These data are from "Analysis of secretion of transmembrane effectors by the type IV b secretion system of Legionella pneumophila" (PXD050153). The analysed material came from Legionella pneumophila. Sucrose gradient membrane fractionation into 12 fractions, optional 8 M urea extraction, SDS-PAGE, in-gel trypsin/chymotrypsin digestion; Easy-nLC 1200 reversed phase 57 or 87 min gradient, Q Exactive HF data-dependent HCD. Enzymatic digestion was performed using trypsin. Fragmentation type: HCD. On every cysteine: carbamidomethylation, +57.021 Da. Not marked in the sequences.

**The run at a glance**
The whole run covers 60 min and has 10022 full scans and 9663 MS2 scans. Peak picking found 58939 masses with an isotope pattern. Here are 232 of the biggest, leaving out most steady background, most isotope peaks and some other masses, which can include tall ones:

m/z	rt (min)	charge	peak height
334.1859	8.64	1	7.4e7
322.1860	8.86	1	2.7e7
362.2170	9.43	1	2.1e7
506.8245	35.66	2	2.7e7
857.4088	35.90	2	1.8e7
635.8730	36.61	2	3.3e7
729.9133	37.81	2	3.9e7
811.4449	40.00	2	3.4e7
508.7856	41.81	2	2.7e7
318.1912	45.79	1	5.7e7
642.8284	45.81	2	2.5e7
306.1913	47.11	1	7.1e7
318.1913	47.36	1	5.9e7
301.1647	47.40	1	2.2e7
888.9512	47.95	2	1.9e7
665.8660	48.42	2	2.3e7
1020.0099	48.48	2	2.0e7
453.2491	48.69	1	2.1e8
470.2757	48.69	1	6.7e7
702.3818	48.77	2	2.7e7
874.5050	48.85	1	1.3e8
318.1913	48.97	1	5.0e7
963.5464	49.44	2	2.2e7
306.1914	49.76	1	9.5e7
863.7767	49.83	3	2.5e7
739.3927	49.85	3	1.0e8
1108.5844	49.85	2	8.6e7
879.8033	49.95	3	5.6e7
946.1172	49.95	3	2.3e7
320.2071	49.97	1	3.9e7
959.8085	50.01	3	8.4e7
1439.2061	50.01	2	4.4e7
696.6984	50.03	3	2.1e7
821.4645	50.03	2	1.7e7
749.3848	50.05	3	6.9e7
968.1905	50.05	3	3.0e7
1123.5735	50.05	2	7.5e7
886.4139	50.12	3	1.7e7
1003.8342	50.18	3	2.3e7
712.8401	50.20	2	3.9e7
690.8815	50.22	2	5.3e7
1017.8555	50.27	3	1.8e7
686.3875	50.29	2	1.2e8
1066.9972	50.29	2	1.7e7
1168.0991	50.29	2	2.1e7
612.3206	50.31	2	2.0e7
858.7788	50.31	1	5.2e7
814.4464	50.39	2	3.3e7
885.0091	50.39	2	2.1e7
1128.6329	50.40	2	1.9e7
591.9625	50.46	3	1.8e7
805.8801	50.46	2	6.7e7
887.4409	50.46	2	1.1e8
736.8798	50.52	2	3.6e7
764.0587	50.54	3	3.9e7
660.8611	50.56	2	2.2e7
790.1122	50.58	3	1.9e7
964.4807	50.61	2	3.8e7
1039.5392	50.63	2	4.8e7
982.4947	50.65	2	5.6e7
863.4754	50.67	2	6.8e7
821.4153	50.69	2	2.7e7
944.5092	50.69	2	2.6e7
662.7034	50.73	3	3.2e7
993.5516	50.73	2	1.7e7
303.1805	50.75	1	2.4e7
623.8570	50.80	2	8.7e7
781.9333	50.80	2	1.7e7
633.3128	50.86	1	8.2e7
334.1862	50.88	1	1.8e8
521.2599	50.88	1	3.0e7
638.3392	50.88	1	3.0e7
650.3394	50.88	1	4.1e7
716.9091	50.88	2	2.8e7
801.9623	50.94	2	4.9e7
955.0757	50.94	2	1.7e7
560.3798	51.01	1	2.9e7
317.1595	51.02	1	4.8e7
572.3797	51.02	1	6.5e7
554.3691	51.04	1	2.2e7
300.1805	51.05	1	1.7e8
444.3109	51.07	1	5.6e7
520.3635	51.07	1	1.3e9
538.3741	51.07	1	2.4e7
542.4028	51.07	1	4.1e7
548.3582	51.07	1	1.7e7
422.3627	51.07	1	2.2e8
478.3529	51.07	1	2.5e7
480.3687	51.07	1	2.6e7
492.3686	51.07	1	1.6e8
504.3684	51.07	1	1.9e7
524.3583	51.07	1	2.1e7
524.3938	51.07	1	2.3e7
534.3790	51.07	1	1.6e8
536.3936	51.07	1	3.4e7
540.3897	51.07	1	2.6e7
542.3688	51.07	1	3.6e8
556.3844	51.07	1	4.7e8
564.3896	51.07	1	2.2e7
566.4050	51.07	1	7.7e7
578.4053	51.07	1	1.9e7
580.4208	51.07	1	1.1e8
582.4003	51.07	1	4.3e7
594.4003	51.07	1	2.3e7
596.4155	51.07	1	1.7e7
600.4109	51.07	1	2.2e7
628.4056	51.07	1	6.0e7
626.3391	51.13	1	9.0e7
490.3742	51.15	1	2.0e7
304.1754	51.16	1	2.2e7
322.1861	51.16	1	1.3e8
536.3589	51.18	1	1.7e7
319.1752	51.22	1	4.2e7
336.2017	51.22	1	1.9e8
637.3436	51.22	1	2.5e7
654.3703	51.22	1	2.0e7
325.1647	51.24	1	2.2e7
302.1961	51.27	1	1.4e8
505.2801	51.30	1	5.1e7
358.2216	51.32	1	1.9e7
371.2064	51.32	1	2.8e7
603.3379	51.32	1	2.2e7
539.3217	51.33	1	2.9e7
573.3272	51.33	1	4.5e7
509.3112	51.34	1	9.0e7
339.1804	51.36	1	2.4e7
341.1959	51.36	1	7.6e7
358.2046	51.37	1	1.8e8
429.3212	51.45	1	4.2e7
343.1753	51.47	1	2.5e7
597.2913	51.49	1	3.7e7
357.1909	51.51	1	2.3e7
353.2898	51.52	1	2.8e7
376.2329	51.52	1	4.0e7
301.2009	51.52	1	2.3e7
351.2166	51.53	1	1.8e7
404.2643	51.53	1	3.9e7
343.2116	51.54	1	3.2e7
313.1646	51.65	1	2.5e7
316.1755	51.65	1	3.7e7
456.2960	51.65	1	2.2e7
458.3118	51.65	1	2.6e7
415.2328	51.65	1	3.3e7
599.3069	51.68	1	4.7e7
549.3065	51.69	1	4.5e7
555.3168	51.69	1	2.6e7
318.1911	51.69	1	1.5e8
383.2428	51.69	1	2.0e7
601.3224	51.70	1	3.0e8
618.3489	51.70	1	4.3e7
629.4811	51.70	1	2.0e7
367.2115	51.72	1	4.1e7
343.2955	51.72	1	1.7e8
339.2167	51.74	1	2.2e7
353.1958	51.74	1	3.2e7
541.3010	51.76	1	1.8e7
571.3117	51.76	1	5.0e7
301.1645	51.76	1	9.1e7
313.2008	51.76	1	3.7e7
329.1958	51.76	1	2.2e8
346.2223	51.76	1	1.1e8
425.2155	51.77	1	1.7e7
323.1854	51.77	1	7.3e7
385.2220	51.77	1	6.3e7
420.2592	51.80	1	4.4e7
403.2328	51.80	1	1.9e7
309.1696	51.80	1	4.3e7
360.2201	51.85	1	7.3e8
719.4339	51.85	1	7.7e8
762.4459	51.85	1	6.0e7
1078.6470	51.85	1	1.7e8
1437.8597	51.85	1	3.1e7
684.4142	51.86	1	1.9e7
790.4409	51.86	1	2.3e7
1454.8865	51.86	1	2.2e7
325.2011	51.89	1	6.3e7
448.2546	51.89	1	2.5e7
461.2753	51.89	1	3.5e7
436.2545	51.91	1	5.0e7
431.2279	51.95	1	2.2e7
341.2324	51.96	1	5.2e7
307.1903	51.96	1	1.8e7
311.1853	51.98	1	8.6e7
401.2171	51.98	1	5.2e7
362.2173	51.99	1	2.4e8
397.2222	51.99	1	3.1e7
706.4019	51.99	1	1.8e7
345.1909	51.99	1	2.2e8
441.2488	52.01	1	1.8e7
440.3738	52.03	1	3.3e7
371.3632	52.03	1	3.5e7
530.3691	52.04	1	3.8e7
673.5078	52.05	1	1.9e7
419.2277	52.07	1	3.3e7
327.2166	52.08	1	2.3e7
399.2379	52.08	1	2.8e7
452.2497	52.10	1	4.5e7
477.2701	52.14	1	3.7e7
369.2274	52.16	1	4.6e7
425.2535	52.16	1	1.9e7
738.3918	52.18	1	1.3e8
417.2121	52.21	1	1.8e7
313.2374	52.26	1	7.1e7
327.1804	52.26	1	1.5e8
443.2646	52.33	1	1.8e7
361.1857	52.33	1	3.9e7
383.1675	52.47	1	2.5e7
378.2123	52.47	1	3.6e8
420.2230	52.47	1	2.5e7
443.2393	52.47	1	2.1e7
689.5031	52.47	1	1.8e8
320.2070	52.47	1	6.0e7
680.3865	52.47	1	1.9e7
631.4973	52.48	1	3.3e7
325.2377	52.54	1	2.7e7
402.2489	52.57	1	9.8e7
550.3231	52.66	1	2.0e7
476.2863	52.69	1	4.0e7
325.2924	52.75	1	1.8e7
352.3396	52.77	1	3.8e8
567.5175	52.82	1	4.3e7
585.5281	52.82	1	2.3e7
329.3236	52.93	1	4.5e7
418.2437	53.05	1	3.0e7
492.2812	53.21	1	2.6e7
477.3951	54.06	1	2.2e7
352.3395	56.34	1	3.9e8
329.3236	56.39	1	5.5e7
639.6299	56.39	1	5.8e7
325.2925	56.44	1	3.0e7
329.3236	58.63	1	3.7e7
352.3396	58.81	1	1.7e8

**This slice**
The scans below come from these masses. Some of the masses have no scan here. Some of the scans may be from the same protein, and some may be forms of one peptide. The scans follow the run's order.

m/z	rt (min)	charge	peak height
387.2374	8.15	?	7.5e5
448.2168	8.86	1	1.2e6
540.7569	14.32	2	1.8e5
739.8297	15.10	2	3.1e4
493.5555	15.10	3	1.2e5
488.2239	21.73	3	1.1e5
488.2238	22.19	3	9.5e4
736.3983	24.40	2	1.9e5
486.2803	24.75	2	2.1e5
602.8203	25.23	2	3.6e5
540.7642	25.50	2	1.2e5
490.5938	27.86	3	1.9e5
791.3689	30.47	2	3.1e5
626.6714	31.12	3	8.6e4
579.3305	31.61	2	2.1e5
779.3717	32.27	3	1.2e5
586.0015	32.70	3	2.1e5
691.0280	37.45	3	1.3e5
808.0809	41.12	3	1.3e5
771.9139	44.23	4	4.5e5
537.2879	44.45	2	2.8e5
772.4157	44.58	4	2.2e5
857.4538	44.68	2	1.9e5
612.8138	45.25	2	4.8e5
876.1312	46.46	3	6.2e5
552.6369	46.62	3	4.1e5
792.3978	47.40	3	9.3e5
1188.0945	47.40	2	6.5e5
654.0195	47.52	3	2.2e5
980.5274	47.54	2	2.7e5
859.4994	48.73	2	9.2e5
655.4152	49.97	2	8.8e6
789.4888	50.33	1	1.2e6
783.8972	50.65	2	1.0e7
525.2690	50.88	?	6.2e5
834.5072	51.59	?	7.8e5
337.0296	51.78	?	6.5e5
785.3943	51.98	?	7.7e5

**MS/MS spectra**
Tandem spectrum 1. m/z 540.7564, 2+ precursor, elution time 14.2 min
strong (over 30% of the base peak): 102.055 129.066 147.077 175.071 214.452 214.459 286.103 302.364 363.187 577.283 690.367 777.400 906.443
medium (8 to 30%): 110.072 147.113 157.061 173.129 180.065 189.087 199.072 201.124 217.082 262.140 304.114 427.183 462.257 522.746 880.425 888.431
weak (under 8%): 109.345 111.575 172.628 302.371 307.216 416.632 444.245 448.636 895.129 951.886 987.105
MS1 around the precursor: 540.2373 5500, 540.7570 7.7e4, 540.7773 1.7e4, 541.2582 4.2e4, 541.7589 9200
Proposed sequence: SSESLDVTDK (0.99)
Source protein: OmpH family outer membrane protein (skp, A0A128SPV2)
Peak labels:
147.11 y(1) +K
262.14 y(2) +D
363.19 y(3) +T
462.26 y(4) +V
577.28 y(5) +D
690.37 y(6) +L
777.40 y(7) +S
906.44 y(8) +E
175.07 b(2) +SS
304.11 b(3) +E
444.25 y(4)-H2O
888.43 y(8)-H2O
157.06 b(2)-H2O
286.10 b(3)-H2O
147.08 a(2)
173.13 internal-SL-CO
189.09 internal-SE-CO
199.07 internal-SE-H2O
201.12 internal-SL
217.08 internal-SE
102.06 imm(E)

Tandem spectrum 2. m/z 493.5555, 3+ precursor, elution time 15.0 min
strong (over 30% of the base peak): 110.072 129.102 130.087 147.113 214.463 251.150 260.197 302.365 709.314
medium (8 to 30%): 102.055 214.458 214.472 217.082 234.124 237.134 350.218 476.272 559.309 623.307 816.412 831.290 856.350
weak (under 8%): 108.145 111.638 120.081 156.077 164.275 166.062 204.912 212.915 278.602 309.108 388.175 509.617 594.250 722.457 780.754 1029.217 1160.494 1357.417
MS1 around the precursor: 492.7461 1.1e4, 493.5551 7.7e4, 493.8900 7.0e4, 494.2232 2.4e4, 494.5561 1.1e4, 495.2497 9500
Proposed sequence: LHVDEDM(+15.99)M(+15.99)SEIK (0.99)
Source protein: Signal recognition particle protein (ffh, Q5ZYH2)
Peak labels:
147.11 y(1) +K
260.20 y(2) +I
476.27 y(4) +SE
623.31 y(5) +M(+15.99)
251.15 b(2) +LH
350.22 b(3) +V
709.31 b(6) +DED
856.35 b(7) +M(+15.99)
129.10 y(1)-H2O
130.09 y(1)-NH3
559.31 y(5)-CH4SO
217.08 internal-SE
237.13 internal-HV
102.06 imm(E)
110.07 imm(H)

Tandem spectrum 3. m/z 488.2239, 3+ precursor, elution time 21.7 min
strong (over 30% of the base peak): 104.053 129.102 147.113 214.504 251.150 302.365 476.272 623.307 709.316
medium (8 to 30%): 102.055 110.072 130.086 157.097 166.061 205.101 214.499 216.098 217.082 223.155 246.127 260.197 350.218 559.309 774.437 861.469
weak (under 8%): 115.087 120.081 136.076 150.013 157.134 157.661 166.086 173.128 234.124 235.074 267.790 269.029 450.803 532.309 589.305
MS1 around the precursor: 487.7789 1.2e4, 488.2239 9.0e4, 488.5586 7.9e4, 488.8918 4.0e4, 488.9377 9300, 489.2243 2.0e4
Compared with scan 2, this peptide measures about 15.99 Da lighter. Recurring here: that scan's b(2), b(3), b(6), y(1), y(2), y(4) and y(5).
Proposed sequence: LHVDEDMM(+15.99)SEIK (0.90); LHVDEDM(+15.99)MSEIK (0.05)
Source protein: Signal recognition particle protein (ffh, Q5ZYH2)
Peak labels (best match):
147.11 y(1) +K
260.20 y(2) +I
476.27 y(4) +SE
623.31 y(5) +M(+15.99)
251.15 b(2) +LH
350.22 b(3) +V
709.32 b(6) +DED
129.10 y(1)-H2O
130.09 y(1)-NH3
559.31 y(5)-CH4SO
223.16 a(2)
217.08 internal-SE
235.07 internal-M(+15.99)S
102.06 imm(E)
104.05 imm(M)
110.07 imm(H)

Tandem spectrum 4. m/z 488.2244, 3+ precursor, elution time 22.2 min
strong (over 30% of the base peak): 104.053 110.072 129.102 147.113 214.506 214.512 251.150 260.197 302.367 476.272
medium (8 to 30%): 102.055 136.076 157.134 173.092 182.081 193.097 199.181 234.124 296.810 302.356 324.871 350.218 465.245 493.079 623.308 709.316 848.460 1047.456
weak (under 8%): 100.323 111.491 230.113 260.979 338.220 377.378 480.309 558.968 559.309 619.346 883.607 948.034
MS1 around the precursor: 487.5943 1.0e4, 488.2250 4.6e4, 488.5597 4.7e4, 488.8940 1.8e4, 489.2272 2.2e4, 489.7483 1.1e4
The same precursor as scan 3. Recurring here: that scan's b(2), b(3), b(6), y(1), y(2), y(4) and y(5).
Proposed sequence: LHVDEDMM(+15.99)SEIK (0.95)
Source protein: Signal recognition particle protein (ffh, Q5ZYH2)
Peak labels:
147.11 y(1) +K
260.20 y(2) +I
476.27 y(4) +SE
623.31 y(5) +M(+15.99)
251.15 b(2) +LH
350.22 b(3) +V
465.25 b(4) +D
709.32 b(6) +ED
129.10 y(1)-H2O
559.31 y(5)-CH4SO
102.06 imm(E)
104.05 imm(M)
110.07 imm(H)

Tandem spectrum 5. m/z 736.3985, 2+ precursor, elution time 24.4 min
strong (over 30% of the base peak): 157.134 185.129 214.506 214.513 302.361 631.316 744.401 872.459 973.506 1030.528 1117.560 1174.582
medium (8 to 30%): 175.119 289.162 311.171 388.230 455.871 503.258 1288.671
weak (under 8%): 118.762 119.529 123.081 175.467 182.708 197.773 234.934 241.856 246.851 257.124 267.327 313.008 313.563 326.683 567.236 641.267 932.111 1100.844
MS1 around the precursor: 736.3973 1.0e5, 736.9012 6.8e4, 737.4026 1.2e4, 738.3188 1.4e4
Proposed sequence: IALGSGTQIQDVNR (0.99)
Source protein: Signal recognition particle protein (ffh, Q5ZYH2)
Peak labels:
175.12 y(1) +R
289.16 y(2) +N
388.23 y(3) +V
503.26 y(4) +D
631.32 y(5) +Q
744.40 y(6) +I
872.46 y(7) +Q
973.51 y(8) +T
1030.53 y(9) +G
1117.56 y(10) +S
1174.58 y(11) +G
185.13 b(2) +IA
157.13 a(2)

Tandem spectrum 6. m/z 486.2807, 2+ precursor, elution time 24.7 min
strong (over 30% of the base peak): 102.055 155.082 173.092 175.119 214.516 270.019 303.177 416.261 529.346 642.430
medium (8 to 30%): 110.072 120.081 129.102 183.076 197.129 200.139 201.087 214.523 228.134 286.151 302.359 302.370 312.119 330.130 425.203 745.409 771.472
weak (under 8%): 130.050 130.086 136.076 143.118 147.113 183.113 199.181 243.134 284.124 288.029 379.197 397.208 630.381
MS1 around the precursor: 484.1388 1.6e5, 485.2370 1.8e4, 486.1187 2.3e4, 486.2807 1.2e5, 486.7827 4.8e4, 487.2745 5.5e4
Proposed sequence: EAELLIQR (0.99)
Source protein: Dot/Icm T4SS effector Lem24 (lem24, A0A131MW79)
Peak labels:
175.12 y(1) +R
303.18 y(2) +Q
416.26 y(3) +I
529.35 y(4) +L
642.43 y(5) +L
771.47 y(6) +E
201.09 b(2) +EA
330.13 b(3) +E
286.15 y(2)-NH3
183.08 b(2)-H2O
312.12 b(3)-H2O
425.20 b(4)-H2O
102.06 a(1)
173.09 a(2)
243.13 internal-EL

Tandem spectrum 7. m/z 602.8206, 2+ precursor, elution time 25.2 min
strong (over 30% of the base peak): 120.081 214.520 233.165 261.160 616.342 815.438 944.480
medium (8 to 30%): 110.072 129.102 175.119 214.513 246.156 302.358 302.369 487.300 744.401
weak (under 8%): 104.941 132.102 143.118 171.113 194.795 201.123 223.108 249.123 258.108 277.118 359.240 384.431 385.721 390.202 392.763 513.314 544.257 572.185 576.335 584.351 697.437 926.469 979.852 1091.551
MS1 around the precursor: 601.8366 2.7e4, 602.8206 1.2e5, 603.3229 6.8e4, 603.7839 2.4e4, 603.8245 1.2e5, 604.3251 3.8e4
Proposed sequence: LFEAQEQLAR (0.99)
Source protein: Outer membrane protein TolC (lpg0699, Q5ZXN2)
Peak labels:
175.12 y(1) +R
246.16 y(2) +A
359.24 y(3) +L
487.30 y(4) +Q
616.34 y(5) +E
744.40 y(6) +Q
815.44 y(7) +A
944.48 y(8) +E
1091.55 y(9) +F
261.16 b(2) +LF
390.20 b(3) +E
926.47 y(8)-H2O
233.17 a(2)
249.12 internal-FE-CO
258.11 internal-QE
277.12 internal-FE
120.08 imm(F)

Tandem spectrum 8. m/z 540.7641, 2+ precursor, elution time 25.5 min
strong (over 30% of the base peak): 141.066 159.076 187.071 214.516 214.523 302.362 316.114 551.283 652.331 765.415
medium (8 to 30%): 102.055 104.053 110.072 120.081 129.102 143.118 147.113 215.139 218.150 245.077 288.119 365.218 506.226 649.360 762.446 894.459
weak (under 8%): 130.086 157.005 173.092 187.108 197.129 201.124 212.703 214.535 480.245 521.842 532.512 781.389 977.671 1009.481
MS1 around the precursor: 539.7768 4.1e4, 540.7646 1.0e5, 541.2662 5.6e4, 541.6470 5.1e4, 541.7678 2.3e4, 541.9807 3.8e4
Proposed sequence: ADELTADFAK (0.99)
Source protein: Alkaline phosphatase family protein (JBJ86_07680, A0AAN5T1J1)
Peak labels:
147.11 y(1) +K
218.15 y(2) +A
365.22 y(3) +F
480.25 y(4) +D
551.28 y(5) +A
652.33 y(6) +T
765.42 y(7) +L
894.46 y(8) +E
1009.48 y(9) +D
187.07 b(2) +AD
316.11 b(3) +E
129.10 y(1)-H2O
130.09 y(1)-NH3
201.12 y(2)-NH3
159.08 a(2)
288.12 a(3)
173.09 internal-TA
197.13 internal-LT-H2O
215.14 internal-LT
245.08 internal-DE
102.06 imm(E)
120.08 imm(F)

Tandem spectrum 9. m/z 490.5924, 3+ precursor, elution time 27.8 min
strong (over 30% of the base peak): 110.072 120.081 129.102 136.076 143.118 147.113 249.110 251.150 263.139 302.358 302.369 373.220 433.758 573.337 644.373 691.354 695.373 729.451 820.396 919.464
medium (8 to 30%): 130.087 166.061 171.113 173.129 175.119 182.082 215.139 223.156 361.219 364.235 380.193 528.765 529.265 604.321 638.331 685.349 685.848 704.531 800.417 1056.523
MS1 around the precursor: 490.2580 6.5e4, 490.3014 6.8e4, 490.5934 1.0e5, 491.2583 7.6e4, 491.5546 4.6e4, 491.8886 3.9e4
Proposed sequence: VAELHVESGWVSR at M+1 (0.99)
Source protein: Probable protein kinase UbiB (ubiB, A0AAN5PFH8)
Peak labels:
175.12 y(1) +R
361.22 y(3) +VS
604.32 y(5) +GW
691.35 y(6) +S
820.40 y(7) +E
919.46 y(8) +V
1056.52 y(9) +H
528.77 y(9)^2
685.35 y(12)^2 +AEL
171.11 b(2) +VA
143.12 a(2)
380.19 internal-ELH
110.07 imm(H)
529.27 y(9)^2+i
685.85 y(12)^2+i

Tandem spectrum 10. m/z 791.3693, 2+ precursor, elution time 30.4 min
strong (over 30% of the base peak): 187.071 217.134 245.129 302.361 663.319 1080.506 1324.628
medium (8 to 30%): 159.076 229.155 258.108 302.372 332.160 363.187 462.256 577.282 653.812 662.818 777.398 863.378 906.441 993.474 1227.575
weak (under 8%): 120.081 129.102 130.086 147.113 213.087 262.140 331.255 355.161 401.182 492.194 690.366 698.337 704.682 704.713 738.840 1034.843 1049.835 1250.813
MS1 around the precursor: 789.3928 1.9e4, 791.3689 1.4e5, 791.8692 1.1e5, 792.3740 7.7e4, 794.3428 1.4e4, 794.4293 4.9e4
Against scan 1, this peptide measures about 501.23 Da heavier. Shared peaks include that scan's y(1), y(2), y(3), y(4), y(5), y(6), y(7) and y(8).
Proposed sequence: DAAPFSSESLDVTDK (0.99)
Source protein: OmpH family outer membrane protein (skp, A0A128SPV2)
Peak labels:
147.11 y(1) +K
262.14 y(2) +D
363.19 y(3) +T
462.26 y(4) +V
577.28 y(5) +D
690.37 y(6) +L
777.40 y(7) +S
906.44 y(8) +E
993.47 y(9) +S
1080.51 y(10) +S
1227.58 y(11) +F
1324.63 y(12) +P
662.82 y(12)^2
698.34 y(13)^2 +A
187.07 b(2) +DA
258.11 b(3) +A
355.16 b(4) +P
129.10 y(1)-H2O
130.09 y(1)-NH3
653.81 y(12)-H2O^2
159.08 a(2)
217.13 internal-PF-CO
245.13 internal-PF
332.16 internal-PFS
120.08 imm(F)
663.32 y(12)^2+i

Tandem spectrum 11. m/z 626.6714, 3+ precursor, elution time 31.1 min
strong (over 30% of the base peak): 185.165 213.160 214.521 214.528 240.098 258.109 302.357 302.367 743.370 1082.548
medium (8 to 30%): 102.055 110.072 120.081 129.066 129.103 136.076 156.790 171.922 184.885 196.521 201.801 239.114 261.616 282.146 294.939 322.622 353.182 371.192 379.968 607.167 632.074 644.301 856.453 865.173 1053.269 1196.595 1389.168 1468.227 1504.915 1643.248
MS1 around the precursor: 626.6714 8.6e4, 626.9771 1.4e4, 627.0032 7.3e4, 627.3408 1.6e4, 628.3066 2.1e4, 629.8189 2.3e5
Proposed sequence: EQIVIVNPEIVSSHGEK (0.90)
Source protein: Peptide deformylase (def_4, A0A128NM93)
Peak labels:
644.30 y(6)
743.37 y(7) +V
856.45 y(8) +I
1082.55 y(10) +PE
1196.60 y(11) +N
258.11 b(2) +EQ
371.19 b(3) +I
129.10 y(1)-H2O
240.10 b(2)-H2O
353.18 b(3)-H2O
102.06 a(1)
110.07 imm(H)

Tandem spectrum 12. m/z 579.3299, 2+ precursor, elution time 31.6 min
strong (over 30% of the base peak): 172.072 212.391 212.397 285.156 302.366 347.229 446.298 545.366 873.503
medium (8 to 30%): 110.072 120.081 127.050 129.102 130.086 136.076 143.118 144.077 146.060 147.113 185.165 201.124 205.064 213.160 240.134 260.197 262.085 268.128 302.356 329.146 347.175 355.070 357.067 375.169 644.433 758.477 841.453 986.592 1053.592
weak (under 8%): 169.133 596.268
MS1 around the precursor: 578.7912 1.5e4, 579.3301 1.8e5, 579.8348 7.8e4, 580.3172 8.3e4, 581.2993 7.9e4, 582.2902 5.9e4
Proposed sequence: NGLDNVVVSIK (0.99)
Source protein: Probable protein kinase UbiB (ubiB, A0AAN5PFH8)
Peak labels:
147.11 y(1) +K
260.20 y(2) +I
347.23 y(3) +S
446.30 y(4) +V
545.37 y(5) +V
644.43 y(6) +V
758.48 y(7) +N
873.50 y(8) +D
986.59 y(9) +L
172.07 b(2) +NG
285.16 b(3) +L
129.10 y(1)-H2O
130.09 y(1)-NH3
268.13 b(3)-NH3
596.27 b(6)-NH3
144.08 a(2)
201.12 internal-SI
329.15 internal-DNV

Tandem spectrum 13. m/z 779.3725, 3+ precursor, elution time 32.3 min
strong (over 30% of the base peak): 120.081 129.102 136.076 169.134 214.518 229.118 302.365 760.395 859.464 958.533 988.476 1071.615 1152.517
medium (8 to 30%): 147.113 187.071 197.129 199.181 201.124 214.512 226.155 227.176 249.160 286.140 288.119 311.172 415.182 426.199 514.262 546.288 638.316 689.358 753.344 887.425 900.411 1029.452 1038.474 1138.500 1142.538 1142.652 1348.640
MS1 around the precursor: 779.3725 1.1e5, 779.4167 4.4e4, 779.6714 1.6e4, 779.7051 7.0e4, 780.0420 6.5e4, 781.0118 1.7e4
Proposed sequence: unassigned
Some peaks fit a peptide that may have been co-isolated: VEGEIEFDGAEFSK, charge 2, m/z 778.86; its peaks: y(1) 147.11, b(2) 229.12, b(3) 286.14, b(4) 415.18, y(6) 638.32, y(7) 753.34, y(8) 900.41, y(9) 1029.45, y(10) 1142.54

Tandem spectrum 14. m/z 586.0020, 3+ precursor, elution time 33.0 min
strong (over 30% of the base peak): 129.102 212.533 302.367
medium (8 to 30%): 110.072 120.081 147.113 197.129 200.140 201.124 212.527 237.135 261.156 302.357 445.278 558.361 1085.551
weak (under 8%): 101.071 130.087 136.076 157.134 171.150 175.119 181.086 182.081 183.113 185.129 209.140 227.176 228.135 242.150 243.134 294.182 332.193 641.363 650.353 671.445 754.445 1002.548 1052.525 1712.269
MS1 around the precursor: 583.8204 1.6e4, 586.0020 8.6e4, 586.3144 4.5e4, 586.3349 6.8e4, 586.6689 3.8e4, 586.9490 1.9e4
Proposed sequence: NLKPSTLSDEIILANK (0.99)
Source protein: Alkaline phosphatase family protein (JBJ86_07680, A0AAN5T1J1)
Peak labels:
147.11 y(1) +K
261.16 y(2) +N
332.19 y(3) +A
445.28 y(4) +L
558.36 y(5) +I
671.45 y(6) +I
1002.55 y(9) +SDE
228.14 b(2) +NL
641.36 b(6)
754.45 b(7) +L
1085.55 b(10) +SDE
129.10 y(1)-H2O
130.09 y(1)-NH3
200.14 a(2)

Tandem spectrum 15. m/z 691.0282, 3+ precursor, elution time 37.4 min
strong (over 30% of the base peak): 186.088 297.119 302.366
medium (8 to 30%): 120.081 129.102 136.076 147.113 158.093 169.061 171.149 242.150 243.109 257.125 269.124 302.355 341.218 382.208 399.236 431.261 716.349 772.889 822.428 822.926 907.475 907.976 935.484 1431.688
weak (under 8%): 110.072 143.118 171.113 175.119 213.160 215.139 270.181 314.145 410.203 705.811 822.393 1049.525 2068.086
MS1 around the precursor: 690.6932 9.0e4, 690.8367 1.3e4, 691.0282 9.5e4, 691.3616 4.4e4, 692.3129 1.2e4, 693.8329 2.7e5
Proposed sequence: ANAGIVISASHNLFEDNGIK at M+1 (0.99)
Source protein: Phosphoglucosamine mutase (glmM, Q5ZRT4)
Peak labels:
147.11 y(1) +K
431.26 y(4) +NGI
822.39 y(7) +FED
935.48 y(8) +L
1049.53 y(9) +N
1431.69 y(13)
716.35 y(13)^2
772.89 y(14)^2 +I
822.43 y(15)^2 +V
907.48 y(17)^2 +GI
186.09 b(2) +AN
257.13 b(3) +A
314.15 b(4) +G
129.10 y(1)-H2O
169.06 b(2)-NH3
297.12 b(4)-NH3
410.20 b(5)-NH3
158.09 a(2)
143.12 internal-GI-CO
171.11 internal-GI
213.16 internal-IV
242.15 internal-AGI
243.11 internal-NAG
270.18 internal-GIV
341.22 internal-AGIV
110.07 imm(H)
120.08 imm(F)
822.93 y(15)^2+i
907.98 y(17)^2+i

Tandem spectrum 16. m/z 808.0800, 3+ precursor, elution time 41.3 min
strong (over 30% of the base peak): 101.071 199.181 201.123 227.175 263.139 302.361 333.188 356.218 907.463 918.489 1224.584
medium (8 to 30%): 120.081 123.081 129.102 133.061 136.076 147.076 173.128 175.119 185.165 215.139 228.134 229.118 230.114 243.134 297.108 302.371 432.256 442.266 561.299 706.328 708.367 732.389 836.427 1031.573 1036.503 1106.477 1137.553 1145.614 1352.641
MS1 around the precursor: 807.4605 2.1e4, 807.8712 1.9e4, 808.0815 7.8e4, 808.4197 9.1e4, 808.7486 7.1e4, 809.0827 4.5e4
Proposed sequence: QTVISVQNSLQSTEAQFEVGTR (0.99)
Source protein: Outer membrane protein TolC (lpg0699, Q5ZXN2)
Peak labels:
175.12 y(1) +R
333.19 y(3) +GT
432.26 y(4) +V
561.30 y(5) +E
708.37 y(6) +F
836.43 y(7) +Q
907.46 y(8) +A
1036.50 y(9) +E
1137.55 y(10) +T
1224.58 y(11) +S
1352.64 y(12) +Q
230.11 b(2) +QT
442.27 b(4) +VI
101.07 a(1)
120.08 imm(F)

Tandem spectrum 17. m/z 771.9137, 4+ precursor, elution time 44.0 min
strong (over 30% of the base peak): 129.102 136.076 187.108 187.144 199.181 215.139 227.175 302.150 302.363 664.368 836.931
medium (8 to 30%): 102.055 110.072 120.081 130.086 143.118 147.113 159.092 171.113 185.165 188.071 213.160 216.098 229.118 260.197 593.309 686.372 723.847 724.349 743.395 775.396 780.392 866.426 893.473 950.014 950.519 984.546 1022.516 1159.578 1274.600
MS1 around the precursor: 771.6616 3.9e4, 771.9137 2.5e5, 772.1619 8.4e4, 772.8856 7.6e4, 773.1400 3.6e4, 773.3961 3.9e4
Proposed sequence: TIDKEVGLNNTLIILTADHGVSDGPSYLK at M+1 (0.98)
Source protein: Alkaline phosphatase family protein (JBJ86_07680, A0AAN5T1J1)
Peak labels:
147.11 y(1) +K
260.20 y(2) +L
664.37 y(6)
866.43 y(8) +SD
1022.52 y(10) +GV
1159.58 y(11) +H
1274.60 y(12) +D
723.85 y(14)^2 +TA
780.39 y(15)^2 +L
836.93 y(16)^2 +I
893.47 y(17)^2 +I
950.01 y(18)^2 +L
215.14 b(2) +TI
686.37 b(6)
743.40 b(7) +G
593.31 b(11)^2
129.10 y(1)-H2O
130.09 y(1)-NH3
187.14 a(2)
143.12 internal-GL-CO
171.11 internal-GL
187.11 internal-VS
199.18 internal-LI-CO
216.10 internal-NT
227.18 internal-LI
229.12 internal-ID
102.06 imm(E)
110.07 imm(H)
136.08 imm(Y)
724.35 y(14)^2+i
950.52 y(18)^2+i

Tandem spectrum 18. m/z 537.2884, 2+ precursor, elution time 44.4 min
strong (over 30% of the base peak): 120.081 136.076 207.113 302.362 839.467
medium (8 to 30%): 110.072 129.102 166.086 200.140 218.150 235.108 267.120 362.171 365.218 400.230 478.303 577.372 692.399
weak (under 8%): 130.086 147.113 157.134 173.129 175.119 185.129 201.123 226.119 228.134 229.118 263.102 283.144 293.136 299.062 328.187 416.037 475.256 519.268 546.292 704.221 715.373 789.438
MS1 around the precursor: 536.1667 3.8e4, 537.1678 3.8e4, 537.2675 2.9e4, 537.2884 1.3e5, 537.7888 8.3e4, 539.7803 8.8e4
Proposed sequence: AYFDVLFAK (0.99)
Source protein: Outer membrane protein TolC (lpg0699, Q5ZXN2)
Peak labels:
147.11 y(1) +K
218.15 y(2) +A
365.22 y(3) +F
478.30 y(4) +L
577.37 y(5) +V
692.40 y(6) +D
839.47 y(7) +F
235.11 b(2) +AY
129.10 y(1)-H2O
130.09 y(1)-NH3
200.14 y(2)-H2O
201.12 y(2)-NH3
207.11 a(2)
263.10 internal-FD
328.19 internal-DVL
362.17 internal-FDV
475.26 internal-FDVL
120.08 imm(F)
136.08 imm(Y)

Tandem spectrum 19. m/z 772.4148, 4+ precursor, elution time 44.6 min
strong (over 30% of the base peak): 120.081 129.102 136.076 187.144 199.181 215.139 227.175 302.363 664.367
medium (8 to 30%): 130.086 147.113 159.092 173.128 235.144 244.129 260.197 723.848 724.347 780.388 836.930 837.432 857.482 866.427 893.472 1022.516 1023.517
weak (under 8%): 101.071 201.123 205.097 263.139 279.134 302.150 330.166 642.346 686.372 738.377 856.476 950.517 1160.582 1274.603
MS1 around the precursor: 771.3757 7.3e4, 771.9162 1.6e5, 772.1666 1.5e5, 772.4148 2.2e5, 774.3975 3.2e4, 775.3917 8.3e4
Proposed sequence: TIDKEVGLNNTLIILTADHGVSDGPSYLK at M+3 (0.90)
Source protein: Alkaline phosphatase family protein (JBJ86_07680, A0AAN5T1J1)
Peak labels:
147.11 y(1) +K
260.20 y(2) +L
664.37 y(6)
866.43 y(8) +SD
1022.52 y(10) +GV
1274.60 y(12) +DH
723.85 y(14)^2 +TA
780.39 y(15)^2 +L
836.93 y(16)^2 +I
893.47 y(17)^2 +I
215.14 b(2) +TI
330.17 b(3) +D
686.37 b(6) +KEV
856.48 b(8) +GL
129.10 y(1)-H2O
130.09 y(1)-NH3
187.14 a(2)
199.18 internal-LI-CO
227.18 internal-LI
244.13 internal-DK
136.08 imm(Y)
724.35 y(14)^2+i
837.43 y(16)^2+i
857.48 b(8)+i
1023.52 y(10)+i

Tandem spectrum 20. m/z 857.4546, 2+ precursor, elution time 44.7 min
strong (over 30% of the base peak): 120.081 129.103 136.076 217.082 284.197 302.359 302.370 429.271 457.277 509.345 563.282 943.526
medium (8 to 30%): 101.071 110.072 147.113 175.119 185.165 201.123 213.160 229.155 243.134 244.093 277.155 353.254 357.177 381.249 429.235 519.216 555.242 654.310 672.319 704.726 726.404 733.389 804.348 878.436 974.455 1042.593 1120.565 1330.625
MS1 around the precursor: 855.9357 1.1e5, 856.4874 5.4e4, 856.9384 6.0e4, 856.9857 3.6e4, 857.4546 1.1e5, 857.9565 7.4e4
Proposed sequence: VIAVGADIGIGLDGDGDR at M+1 (0.40); VLAVGADIGIGLDGDGDR at M+1 (0.40)
Source protein: Phosphoglucosamine mutase (glmM, Q5ZRT4), if the peptide is right
Peak labels (best match):
175.12 y(1) +R
519.22 y(5)
804.35 y(8) +GLD
974.46 y(10) +GI
1330.63 y(14)
213.16 b(2) +VI
284.20 b(3) +A
185.17 a(2)

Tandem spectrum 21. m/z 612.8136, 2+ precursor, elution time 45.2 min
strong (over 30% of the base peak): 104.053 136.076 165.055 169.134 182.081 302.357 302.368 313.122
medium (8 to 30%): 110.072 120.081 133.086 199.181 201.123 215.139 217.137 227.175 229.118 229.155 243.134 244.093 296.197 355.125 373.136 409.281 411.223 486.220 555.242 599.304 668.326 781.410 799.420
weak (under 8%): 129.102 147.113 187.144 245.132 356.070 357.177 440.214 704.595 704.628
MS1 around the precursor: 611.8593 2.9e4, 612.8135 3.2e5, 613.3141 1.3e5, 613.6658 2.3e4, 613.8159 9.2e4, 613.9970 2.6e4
Proposed sequence: LIEQDLSIMY (0.50); IIEQDLSIMY (0.50)
Source protein: Probable protein kinase UbiB (ubiB, A0AAN5PFH8)
Peak labels (best match):
182.08 y(1) +Y
313.12 y(2) +M
227.18 b(2) +LI
599.30 b(5) +EQD
799.42 b(7) +LS
781.41 b(7)-H2O
199.18 a(2)
201.12 internal-LS
215.14 internal-IE-CO
217.14 internal-IM-CO
229.12 internal-DL
243.13 internal-IE
244.09 internal-QD
245.13 internal-IM
355.13 internal-EQD-H2O
357.18 internal-QDL
373.14 internal-EQD
486.22 internal-IEQD
104.05 imm(M)
136.08 imm(Y)

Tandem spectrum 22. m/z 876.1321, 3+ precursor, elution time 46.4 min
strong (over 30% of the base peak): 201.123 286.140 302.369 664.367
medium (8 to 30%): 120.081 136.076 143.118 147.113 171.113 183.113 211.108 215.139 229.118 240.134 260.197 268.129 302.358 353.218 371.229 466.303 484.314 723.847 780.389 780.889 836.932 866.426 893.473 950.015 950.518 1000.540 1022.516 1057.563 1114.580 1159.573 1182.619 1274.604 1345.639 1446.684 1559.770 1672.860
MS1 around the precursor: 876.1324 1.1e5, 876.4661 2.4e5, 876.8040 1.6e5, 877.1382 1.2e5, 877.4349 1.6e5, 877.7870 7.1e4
Proposed sequence: EVGLNNTLIILTADHGVSDGPSYLK (0.99)
Source protein: Alkaline phosphatase family protein (JBJ86_07680, A0AAN5T1J1)
Peak labels:
147.11 y(1) +K
260.20 y(2) +L
664.37 y(6)
866.43 y(8) +SD
1022.52 y(10) +GV
1159.57 y(11) +H
1274.60 y(12) +D
1345.64 y(13) +A
1446.68 y(14) +T
723.85 y(14)^2
1559.77 y(15) +L
780.39 y(15)^2
1672.86 y(16) +I
836.93 y(16)^2
893.47 y(17)^2 +I
950.02 y(18)^2 +L
1000.54 y(19)^2 +T
1057.56 y(20)^2 +N
1114.58 y(21)^2 +N
229.12 b(2) +EV
286.14 b(3) +G
211.11 b(2)-H2O
268.13 b(3)-H2O
201.12 a(2)
143.12 internal-GL-CO
171.11 internal-GL
215.14 internal-TL
136.08 imm(Y)
780.89 y(15)^2+i
950.52 y(18)^2+i

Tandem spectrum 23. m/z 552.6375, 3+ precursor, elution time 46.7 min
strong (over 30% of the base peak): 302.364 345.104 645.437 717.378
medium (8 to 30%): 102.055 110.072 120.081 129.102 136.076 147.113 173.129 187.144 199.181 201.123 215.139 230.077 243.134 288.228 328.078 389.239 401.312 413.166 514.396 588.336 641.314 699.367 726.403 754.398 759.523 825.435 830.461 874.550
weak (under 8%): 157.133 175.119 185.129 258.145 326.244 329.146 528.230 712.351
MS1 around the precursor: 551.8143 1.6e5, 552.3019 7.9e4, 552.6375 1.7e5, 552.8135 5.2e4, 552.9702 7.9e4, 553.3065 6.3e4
Proposed sequence: LPDSVELAIEAQLEK at M+1 (0.99)
Source protein: Phosphoglucosamine mutase (glmM, Q5ZRT4)
Peak labels:
147.11 y(1) +K
389.24 y(3) +LE
588.34 y(5) +AQ
717.38 y(6) +E
830.46 y(7) +I
641.31 b(6)
754.40 b(7) +L
825.44 b(8) +A
129.10 y(1)-H2O
258.15 y(2)-H2O
699.37 y(6)-H2O
726.40 a(7)
329.15 internal-EAQ
528.23 internal-PDSVE
102.06 imm(E)

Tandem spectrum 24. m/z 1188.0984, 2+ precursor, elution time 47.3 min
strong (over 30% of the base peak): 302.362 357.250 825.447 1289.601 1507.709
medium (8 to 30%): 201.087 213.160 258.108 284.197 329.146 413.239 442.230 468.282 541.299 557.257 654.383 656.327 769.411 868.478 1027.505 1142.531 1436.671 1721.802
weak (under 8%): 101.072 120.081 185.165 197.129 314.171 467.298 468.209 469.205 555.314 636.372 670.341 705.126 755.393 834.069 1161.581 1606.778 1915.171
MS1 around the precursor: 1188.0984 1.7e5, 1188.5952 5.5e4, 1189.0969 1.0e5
Proposed sequence: VLAEQIDVAFFDSDPNEQPIK (0.99)
Source protein: Signal recognition particle protein (ffh, Q5ZYH2)
Peak labels:
357.25 y(3) +PIK
825.45 y(7)
1027.51 y(9) +SD
1142.53 y(10) +D
1289.60 y(11) +F
1436.67 y(12) +F
1507.71 y(13) +A
1606.78 y(14) +V
1721.80 y(15) +D
213.16 b(2) +VL
284.20 b(3) +A
413.24 b(4) +E
541.30 b(5) +Q
654.38 b(6) +I
769.41 b(7) +D
868.48 b(8) +V
467.30 y(4)-H2O
468.28 y(4)-NH3
636.37 b(6)-H2O
185.17 a(2)
201.09 internal-AE
258.11 internal-EQ
314.17 internal-LAE
329.15 internal-AEQ
442.23 internal-LAEQ
469.21 internal-PNEQ
101.07 imm(Q)
120.08 imm(F)

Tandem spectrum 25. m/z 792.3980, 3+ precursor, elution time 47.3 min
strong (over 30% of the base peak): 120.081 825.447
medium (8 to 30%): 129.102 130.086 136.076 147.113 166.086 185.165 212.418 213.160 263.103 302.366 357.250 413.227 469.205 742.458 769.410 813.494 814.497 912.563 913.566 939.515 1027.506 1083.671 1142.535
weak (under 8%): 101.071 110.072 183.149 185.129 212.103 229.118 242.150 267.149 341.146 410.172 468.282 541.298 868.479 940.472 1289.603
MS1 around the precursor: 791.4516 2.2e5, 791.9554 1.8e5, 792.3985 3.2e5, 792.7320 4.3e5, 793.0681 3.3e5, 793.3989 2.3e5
The same neutral mass as scan 24, in a different charge state and at about the same time. Recurring here: scan 24's b(5), b(7), b(8), y(3), y(7), y(9), y(10) and y(11).
Proposed sequence: VLAEQIDVAFFDSDPNEQPIK (0.99)
Source protein: Signal recognition particle protein (ffh, Q5ZYH2)
Peak labels:
147.11 y(1) +K
357.25 y(3) +PI
825.45 y(7)
413.23 y(7)^2
940.47 y(8) +D
1027.51 y(9) +S
1142.54 y(10) +D
1289.60 y(11) +F
213.16 b(2) +VL
541.30 b(5) +AEQ
769.41 b(7) +ID
868.48 b(8) +V
939.52 b(9) +A
129.10 y(1)-H2O
130.09 y(1)-NH3
468.28 y(4)-NH3
185.17 a(2)
185.13 internal-LA
212.10 internal-PN
229.12 internal-ID
242.15 internal-QI
263.10 internal-FD
341.15 internal-PNE
410.17 internal-FFD
469.21 internal-PNEQ
101.07 imm(Q)
120.08 imm(F)

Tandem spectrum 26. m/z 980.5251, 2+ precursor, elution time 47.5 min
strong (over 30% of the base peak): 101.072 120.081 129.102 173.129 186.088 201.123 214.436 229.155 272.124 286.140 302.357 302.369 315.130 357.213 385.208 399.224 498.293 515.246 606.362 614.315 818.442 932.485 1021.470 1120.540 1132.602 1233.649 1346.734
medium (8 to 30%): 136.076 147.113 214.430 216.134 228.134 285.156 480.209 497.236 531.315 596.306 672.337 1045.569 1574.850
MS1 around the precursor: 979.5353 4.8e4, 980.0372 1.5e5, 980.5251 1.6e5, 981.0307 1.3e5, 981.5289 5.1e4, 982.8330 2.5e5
Proposed sequence: SLGQEVLTSLNPDQAFIK (0.99)
Source protein: Signal recognition particle protein (ffh, Q5ZYH2)
Peak labels:
147.11 y(1) +K
606.36 y(5)
818.44 y(7) +PD
932.49 y(8) +N
1045.57 y(9) +L
1132.60 y(10) +S
1233.65 y(11) +T
1346.73 y(12) +L
1574.85 y(14) +EV
201.12 b(2) +SL
515.25 b(5) +GQE
614.32 b(6) +V
129.10 y(1)-H2O
497.24 b(5)-H2O
596.31 b(6)-H2O
173.13 a(2)
186.09 internal-GQ
228.13 internal-LN
315.13 internal-GQE
672.34 internal-PDQAFI
101.07 imm(Q)
120.08 imm(F)

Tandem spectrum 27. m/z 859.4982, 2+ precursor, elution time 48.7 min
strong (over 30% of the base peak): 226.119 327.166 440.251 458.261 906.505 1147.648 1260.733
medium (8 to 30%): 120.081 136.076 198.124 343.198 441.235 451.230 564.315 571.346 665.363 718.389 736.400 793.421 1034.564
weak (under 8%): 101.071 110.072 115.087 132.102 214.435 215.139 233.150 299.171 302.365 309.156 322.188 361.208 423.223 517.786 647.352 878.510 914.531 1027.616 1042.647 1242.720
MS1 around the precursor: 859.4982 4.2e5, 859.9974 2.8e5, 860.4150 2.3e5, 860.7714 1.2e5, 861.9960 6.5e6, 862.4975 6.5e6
Proposed sequence: ALHELTAGIQLLPQTL (0.99)
Source protein: Phosphoglucosamine mutase (glmM, Q5ZRT4)
Peak labels:
132.10 y(1) +L
233.15 y(2) +T
361.21 y(3) +Q
458.26 y(4) +P
571.35 y(5) +L
322.19 b(3) +ALH
451.23 b(4) +E
564.32 b(5) +L
665.36 b(6) +T
736.40 b(7) +A
793.42 b(8) +G
906.51 b(9) +I
1034.56 b(10) +Q
517.79 b(10)^2
1147.65 b(11) +L
1260.73 b(12) +L
215.14 y(2)-H2O
343.20 y(3)-H2O
440.25 y(4)-H2O
441.24 y(4)-NH3
647.35 b(6)-H2O
718.39 b(7)-H2O
1242.72 b(12)-H2O
878.51 a(9)
198.12 internal-PQ-CO
226.12 internal-PQ
299.17 internal-GIQ
309.16 internal-PQT-H2O
327.17 internal-PQT
101.07 imm(Q)
110.07 imm(H)

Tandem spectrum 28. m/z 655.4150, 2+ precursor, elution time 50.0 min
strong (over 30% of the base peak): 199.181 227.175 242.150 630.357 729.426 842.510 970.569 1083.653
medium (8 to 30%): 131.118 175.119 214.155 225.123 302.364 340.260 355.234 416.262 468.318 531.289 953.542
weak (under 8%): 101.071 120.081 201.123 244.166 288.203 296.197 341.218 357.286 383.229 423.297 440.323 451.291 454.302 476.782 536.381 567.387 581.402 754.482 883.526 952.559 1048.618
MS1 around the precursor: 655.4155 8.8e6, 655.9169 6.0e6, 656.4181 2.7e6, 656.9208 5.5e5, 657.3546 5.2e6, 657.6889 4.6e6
Proposed sequence: LILQIVVDQLR (0.99)
Source protein: Alkaline phosphatase family protein (JBJ86_07680, A0AAN5T1J1)
Peak labels:
175.12 y(1) +R
288.20 y(2) +L
416.26 y(3) +Q
531.29 y(4) +D
630.36 y(5) +V
729.43 y(6) +V
842.51 y(7) +I
970.57 y(8) +Q
1083.65 y(9) +L
227.18 b(2) +LI
340.26 b(3) +L
468.32 b(4) +Q
581.40 b(5) +I
952.56 y(8)-H2O
953.54 y(8)-NH3
476.78 y(8)-H2O^2
451.29 b(4)-NH3
199.18 a(2)
440.32 a(4)
214.16 internal-LQ-CO
242.15 internal-LQ
341.22 internal-QIV
355.23 internal-ILQ
454.30 internal-LQIV
101.07 imm(Q)

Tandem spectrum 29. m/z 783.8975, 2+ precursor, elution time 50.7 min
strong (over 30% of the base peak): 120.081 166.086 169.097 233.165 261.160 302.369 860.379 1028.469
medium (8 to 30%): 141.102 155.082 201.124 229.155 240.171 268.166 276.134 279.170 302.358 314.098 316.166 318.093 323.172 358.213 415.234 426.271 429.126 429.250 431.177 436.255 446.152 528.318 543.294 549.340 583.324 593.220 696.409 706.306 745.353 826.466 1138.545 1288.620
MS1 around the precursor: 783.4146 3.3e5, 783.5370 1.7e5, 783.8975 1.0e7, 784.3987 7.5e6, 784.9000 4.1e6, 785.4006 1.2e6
Proposed sequence: SPSIITNIMDESLF (0.50)
Source protein: Dot/Icm T4SS effector Lem24 (lem24, A0A131MW79), if the peptide is right
Peak labels:
166.09 y(1) +F
279.17 y(2) +L
826.47 b(8)
1288.62 b(12)
261.16 y(2)-H2O
120.08 imm(F)

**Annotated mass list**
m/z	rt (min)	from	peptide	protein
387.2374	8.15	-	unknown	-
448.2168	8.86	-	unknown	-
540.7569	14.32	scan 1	SSESLDVTDK	skp
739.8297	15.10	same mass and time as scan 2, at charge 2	LHVDEDM(+15.99)M(+15.99)SEIK	ffh
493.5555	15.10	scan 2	LHVDEDM(+15.99)M(+15.99)SEIK	ffh
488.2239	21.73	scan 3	LHVDEDMM(+15.99)SEIK (site uncertain)	ffh
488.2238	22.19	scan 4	LHVDEDMM(+15.99)SEIK	ffh
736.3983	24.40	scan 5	IALGSGTQIQDVNR	ffh
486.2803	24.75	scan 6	EAELLIQR	lem24
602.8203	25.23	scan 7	LFEAQEQLAR	Outer membrane protein TolC (Q5ZXN2)
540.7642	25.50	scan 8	ADELTADFAK	Alkaline phosphatase family protein (A0AAN5T1J1)
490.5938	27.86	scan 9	VAELHVESGWVSR at M+1	ubiB
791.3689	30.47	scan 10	DAAPFSSESLDVTDK	skp
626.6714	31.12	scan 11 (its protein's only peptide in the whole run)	EQIVIVNPEIVSSHGEK	Peptide deformylase (A0A128NM93) (rests on one peptide)
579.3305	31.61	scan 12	NGLDNVVVSIK	ubiB
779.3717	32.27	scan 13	unknown	-
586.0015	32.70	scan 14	NLKPSTLSDEIILANK	Alkaline phosphatase family protein (A0AAN5T1J1)
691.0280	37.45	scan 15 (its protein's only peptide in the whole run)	ANAGIVISASHNLFEDNGIK at M+1	glmM (rests on one peptide)
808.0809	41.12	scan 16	QTVISVQNSLQSTEAQFEVGTR	Outer membrane protein TolC (Q5ZXN2)
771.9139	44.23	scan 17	TIDKEVGLNNTLIILTADHGVSDGPSYLK at M+1	Alkaline phosphatase family protein (A0AAN5T1J1)
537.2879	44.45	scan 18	AYFDVLFAK	Outer membrane protein TolC (Q5ZXN2)
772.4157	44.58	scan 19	TIDKEVGLNNTLIILTADHGVSDGPSYLK at M+3	Alkaline phosphatase family protein (A0AAN5T1J1)
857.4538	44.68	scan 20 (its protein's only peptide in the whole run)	VIAVGADIGIGLDGDGDR at M+1 (only a guess)	glmM, if the peptide is right (rests on one peptide)
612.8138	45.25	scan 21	LIEQDLSIMY (I or L uncertain)	ubiB
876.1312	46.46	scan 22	EVGLNNTLIILTADHGVSDGPSYLK	Alkaline phosphatase family protein (A0AAN5T1J1)
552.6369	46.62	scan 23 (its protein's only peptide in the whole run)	LPDSVELAIEAQLEK at M+1	glmM (rests on one peptide)
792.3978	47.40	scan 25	VLAEQIDVAFFDSDPNEQPIK	ffh
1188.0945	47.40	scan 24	VLAEQIDVAFFDSDPNEQPIK	ffh
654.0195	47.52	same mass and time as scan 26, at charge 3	SLGQEVLTSLNPDQAFIK	ffh
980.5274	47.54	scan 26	SLGQEVLTSLNPDQAFIK	ffh
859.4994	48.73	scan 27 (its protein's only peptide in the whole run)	ALHELTAGIQLLPQTL	glmM (rests on one peptide)
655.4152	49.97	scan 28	LILQIVVDQLR	Alkaline phosphatase family protein (A0AAN5T1J1)
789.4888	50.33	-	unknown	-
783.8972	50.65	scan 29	SPSIITNIMDESLF (uncertain)	lem24, if the peptide is right
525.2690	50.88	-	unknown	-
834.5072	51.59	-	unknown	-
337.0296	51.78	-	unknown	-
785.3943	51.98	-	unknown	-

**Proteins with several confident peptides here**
- Scans 1 and 10: 2 peptides of OmpH family outer membrane protein (skp, A0A128SPV2). These scans cover residues 146-160 of its 166 residues.
- Scans 2, 3, 4, 5, 24, 25 and 26: 4 peptides of Signal recognition particle protein (ffh, Q5ZYH2). These scans cover residues 59-76, 150-170, 195-206 and 402-415 of its 458 residues.
- Scans 7, 16 and 18: 3 peptides of Outer membrane protein TolC (lpg0699, Q5ZXN2). These scans cover residues 136-144, 365-386 and 398-407 of its 455 residues.
- Scans 8, 14, 17, 19, 22 and 28: 5 peptides of Alkaline phosphatase family protein (JBJ86_07680, A0AAN5T1J1). These scans cover residues 34-44, 141-156, 267-276 and 332-360 of its 553 residues.
- Scans 9, 12 and 21: 3 peptides of Probable protein kinase UbiB (ubiB, A0AAN5PFH8). These scans cover residues 20-30, 161-170 and 339-351 of its 549 residues.
- Scans 15, 23 and 27: 3 peptides of Phosphoglucosamine mutase (glmM, Q5ZRT4). These scans cover residues 93-112, 121-135 and 358-373 of its 455 residues. Scan 20 may belong here too.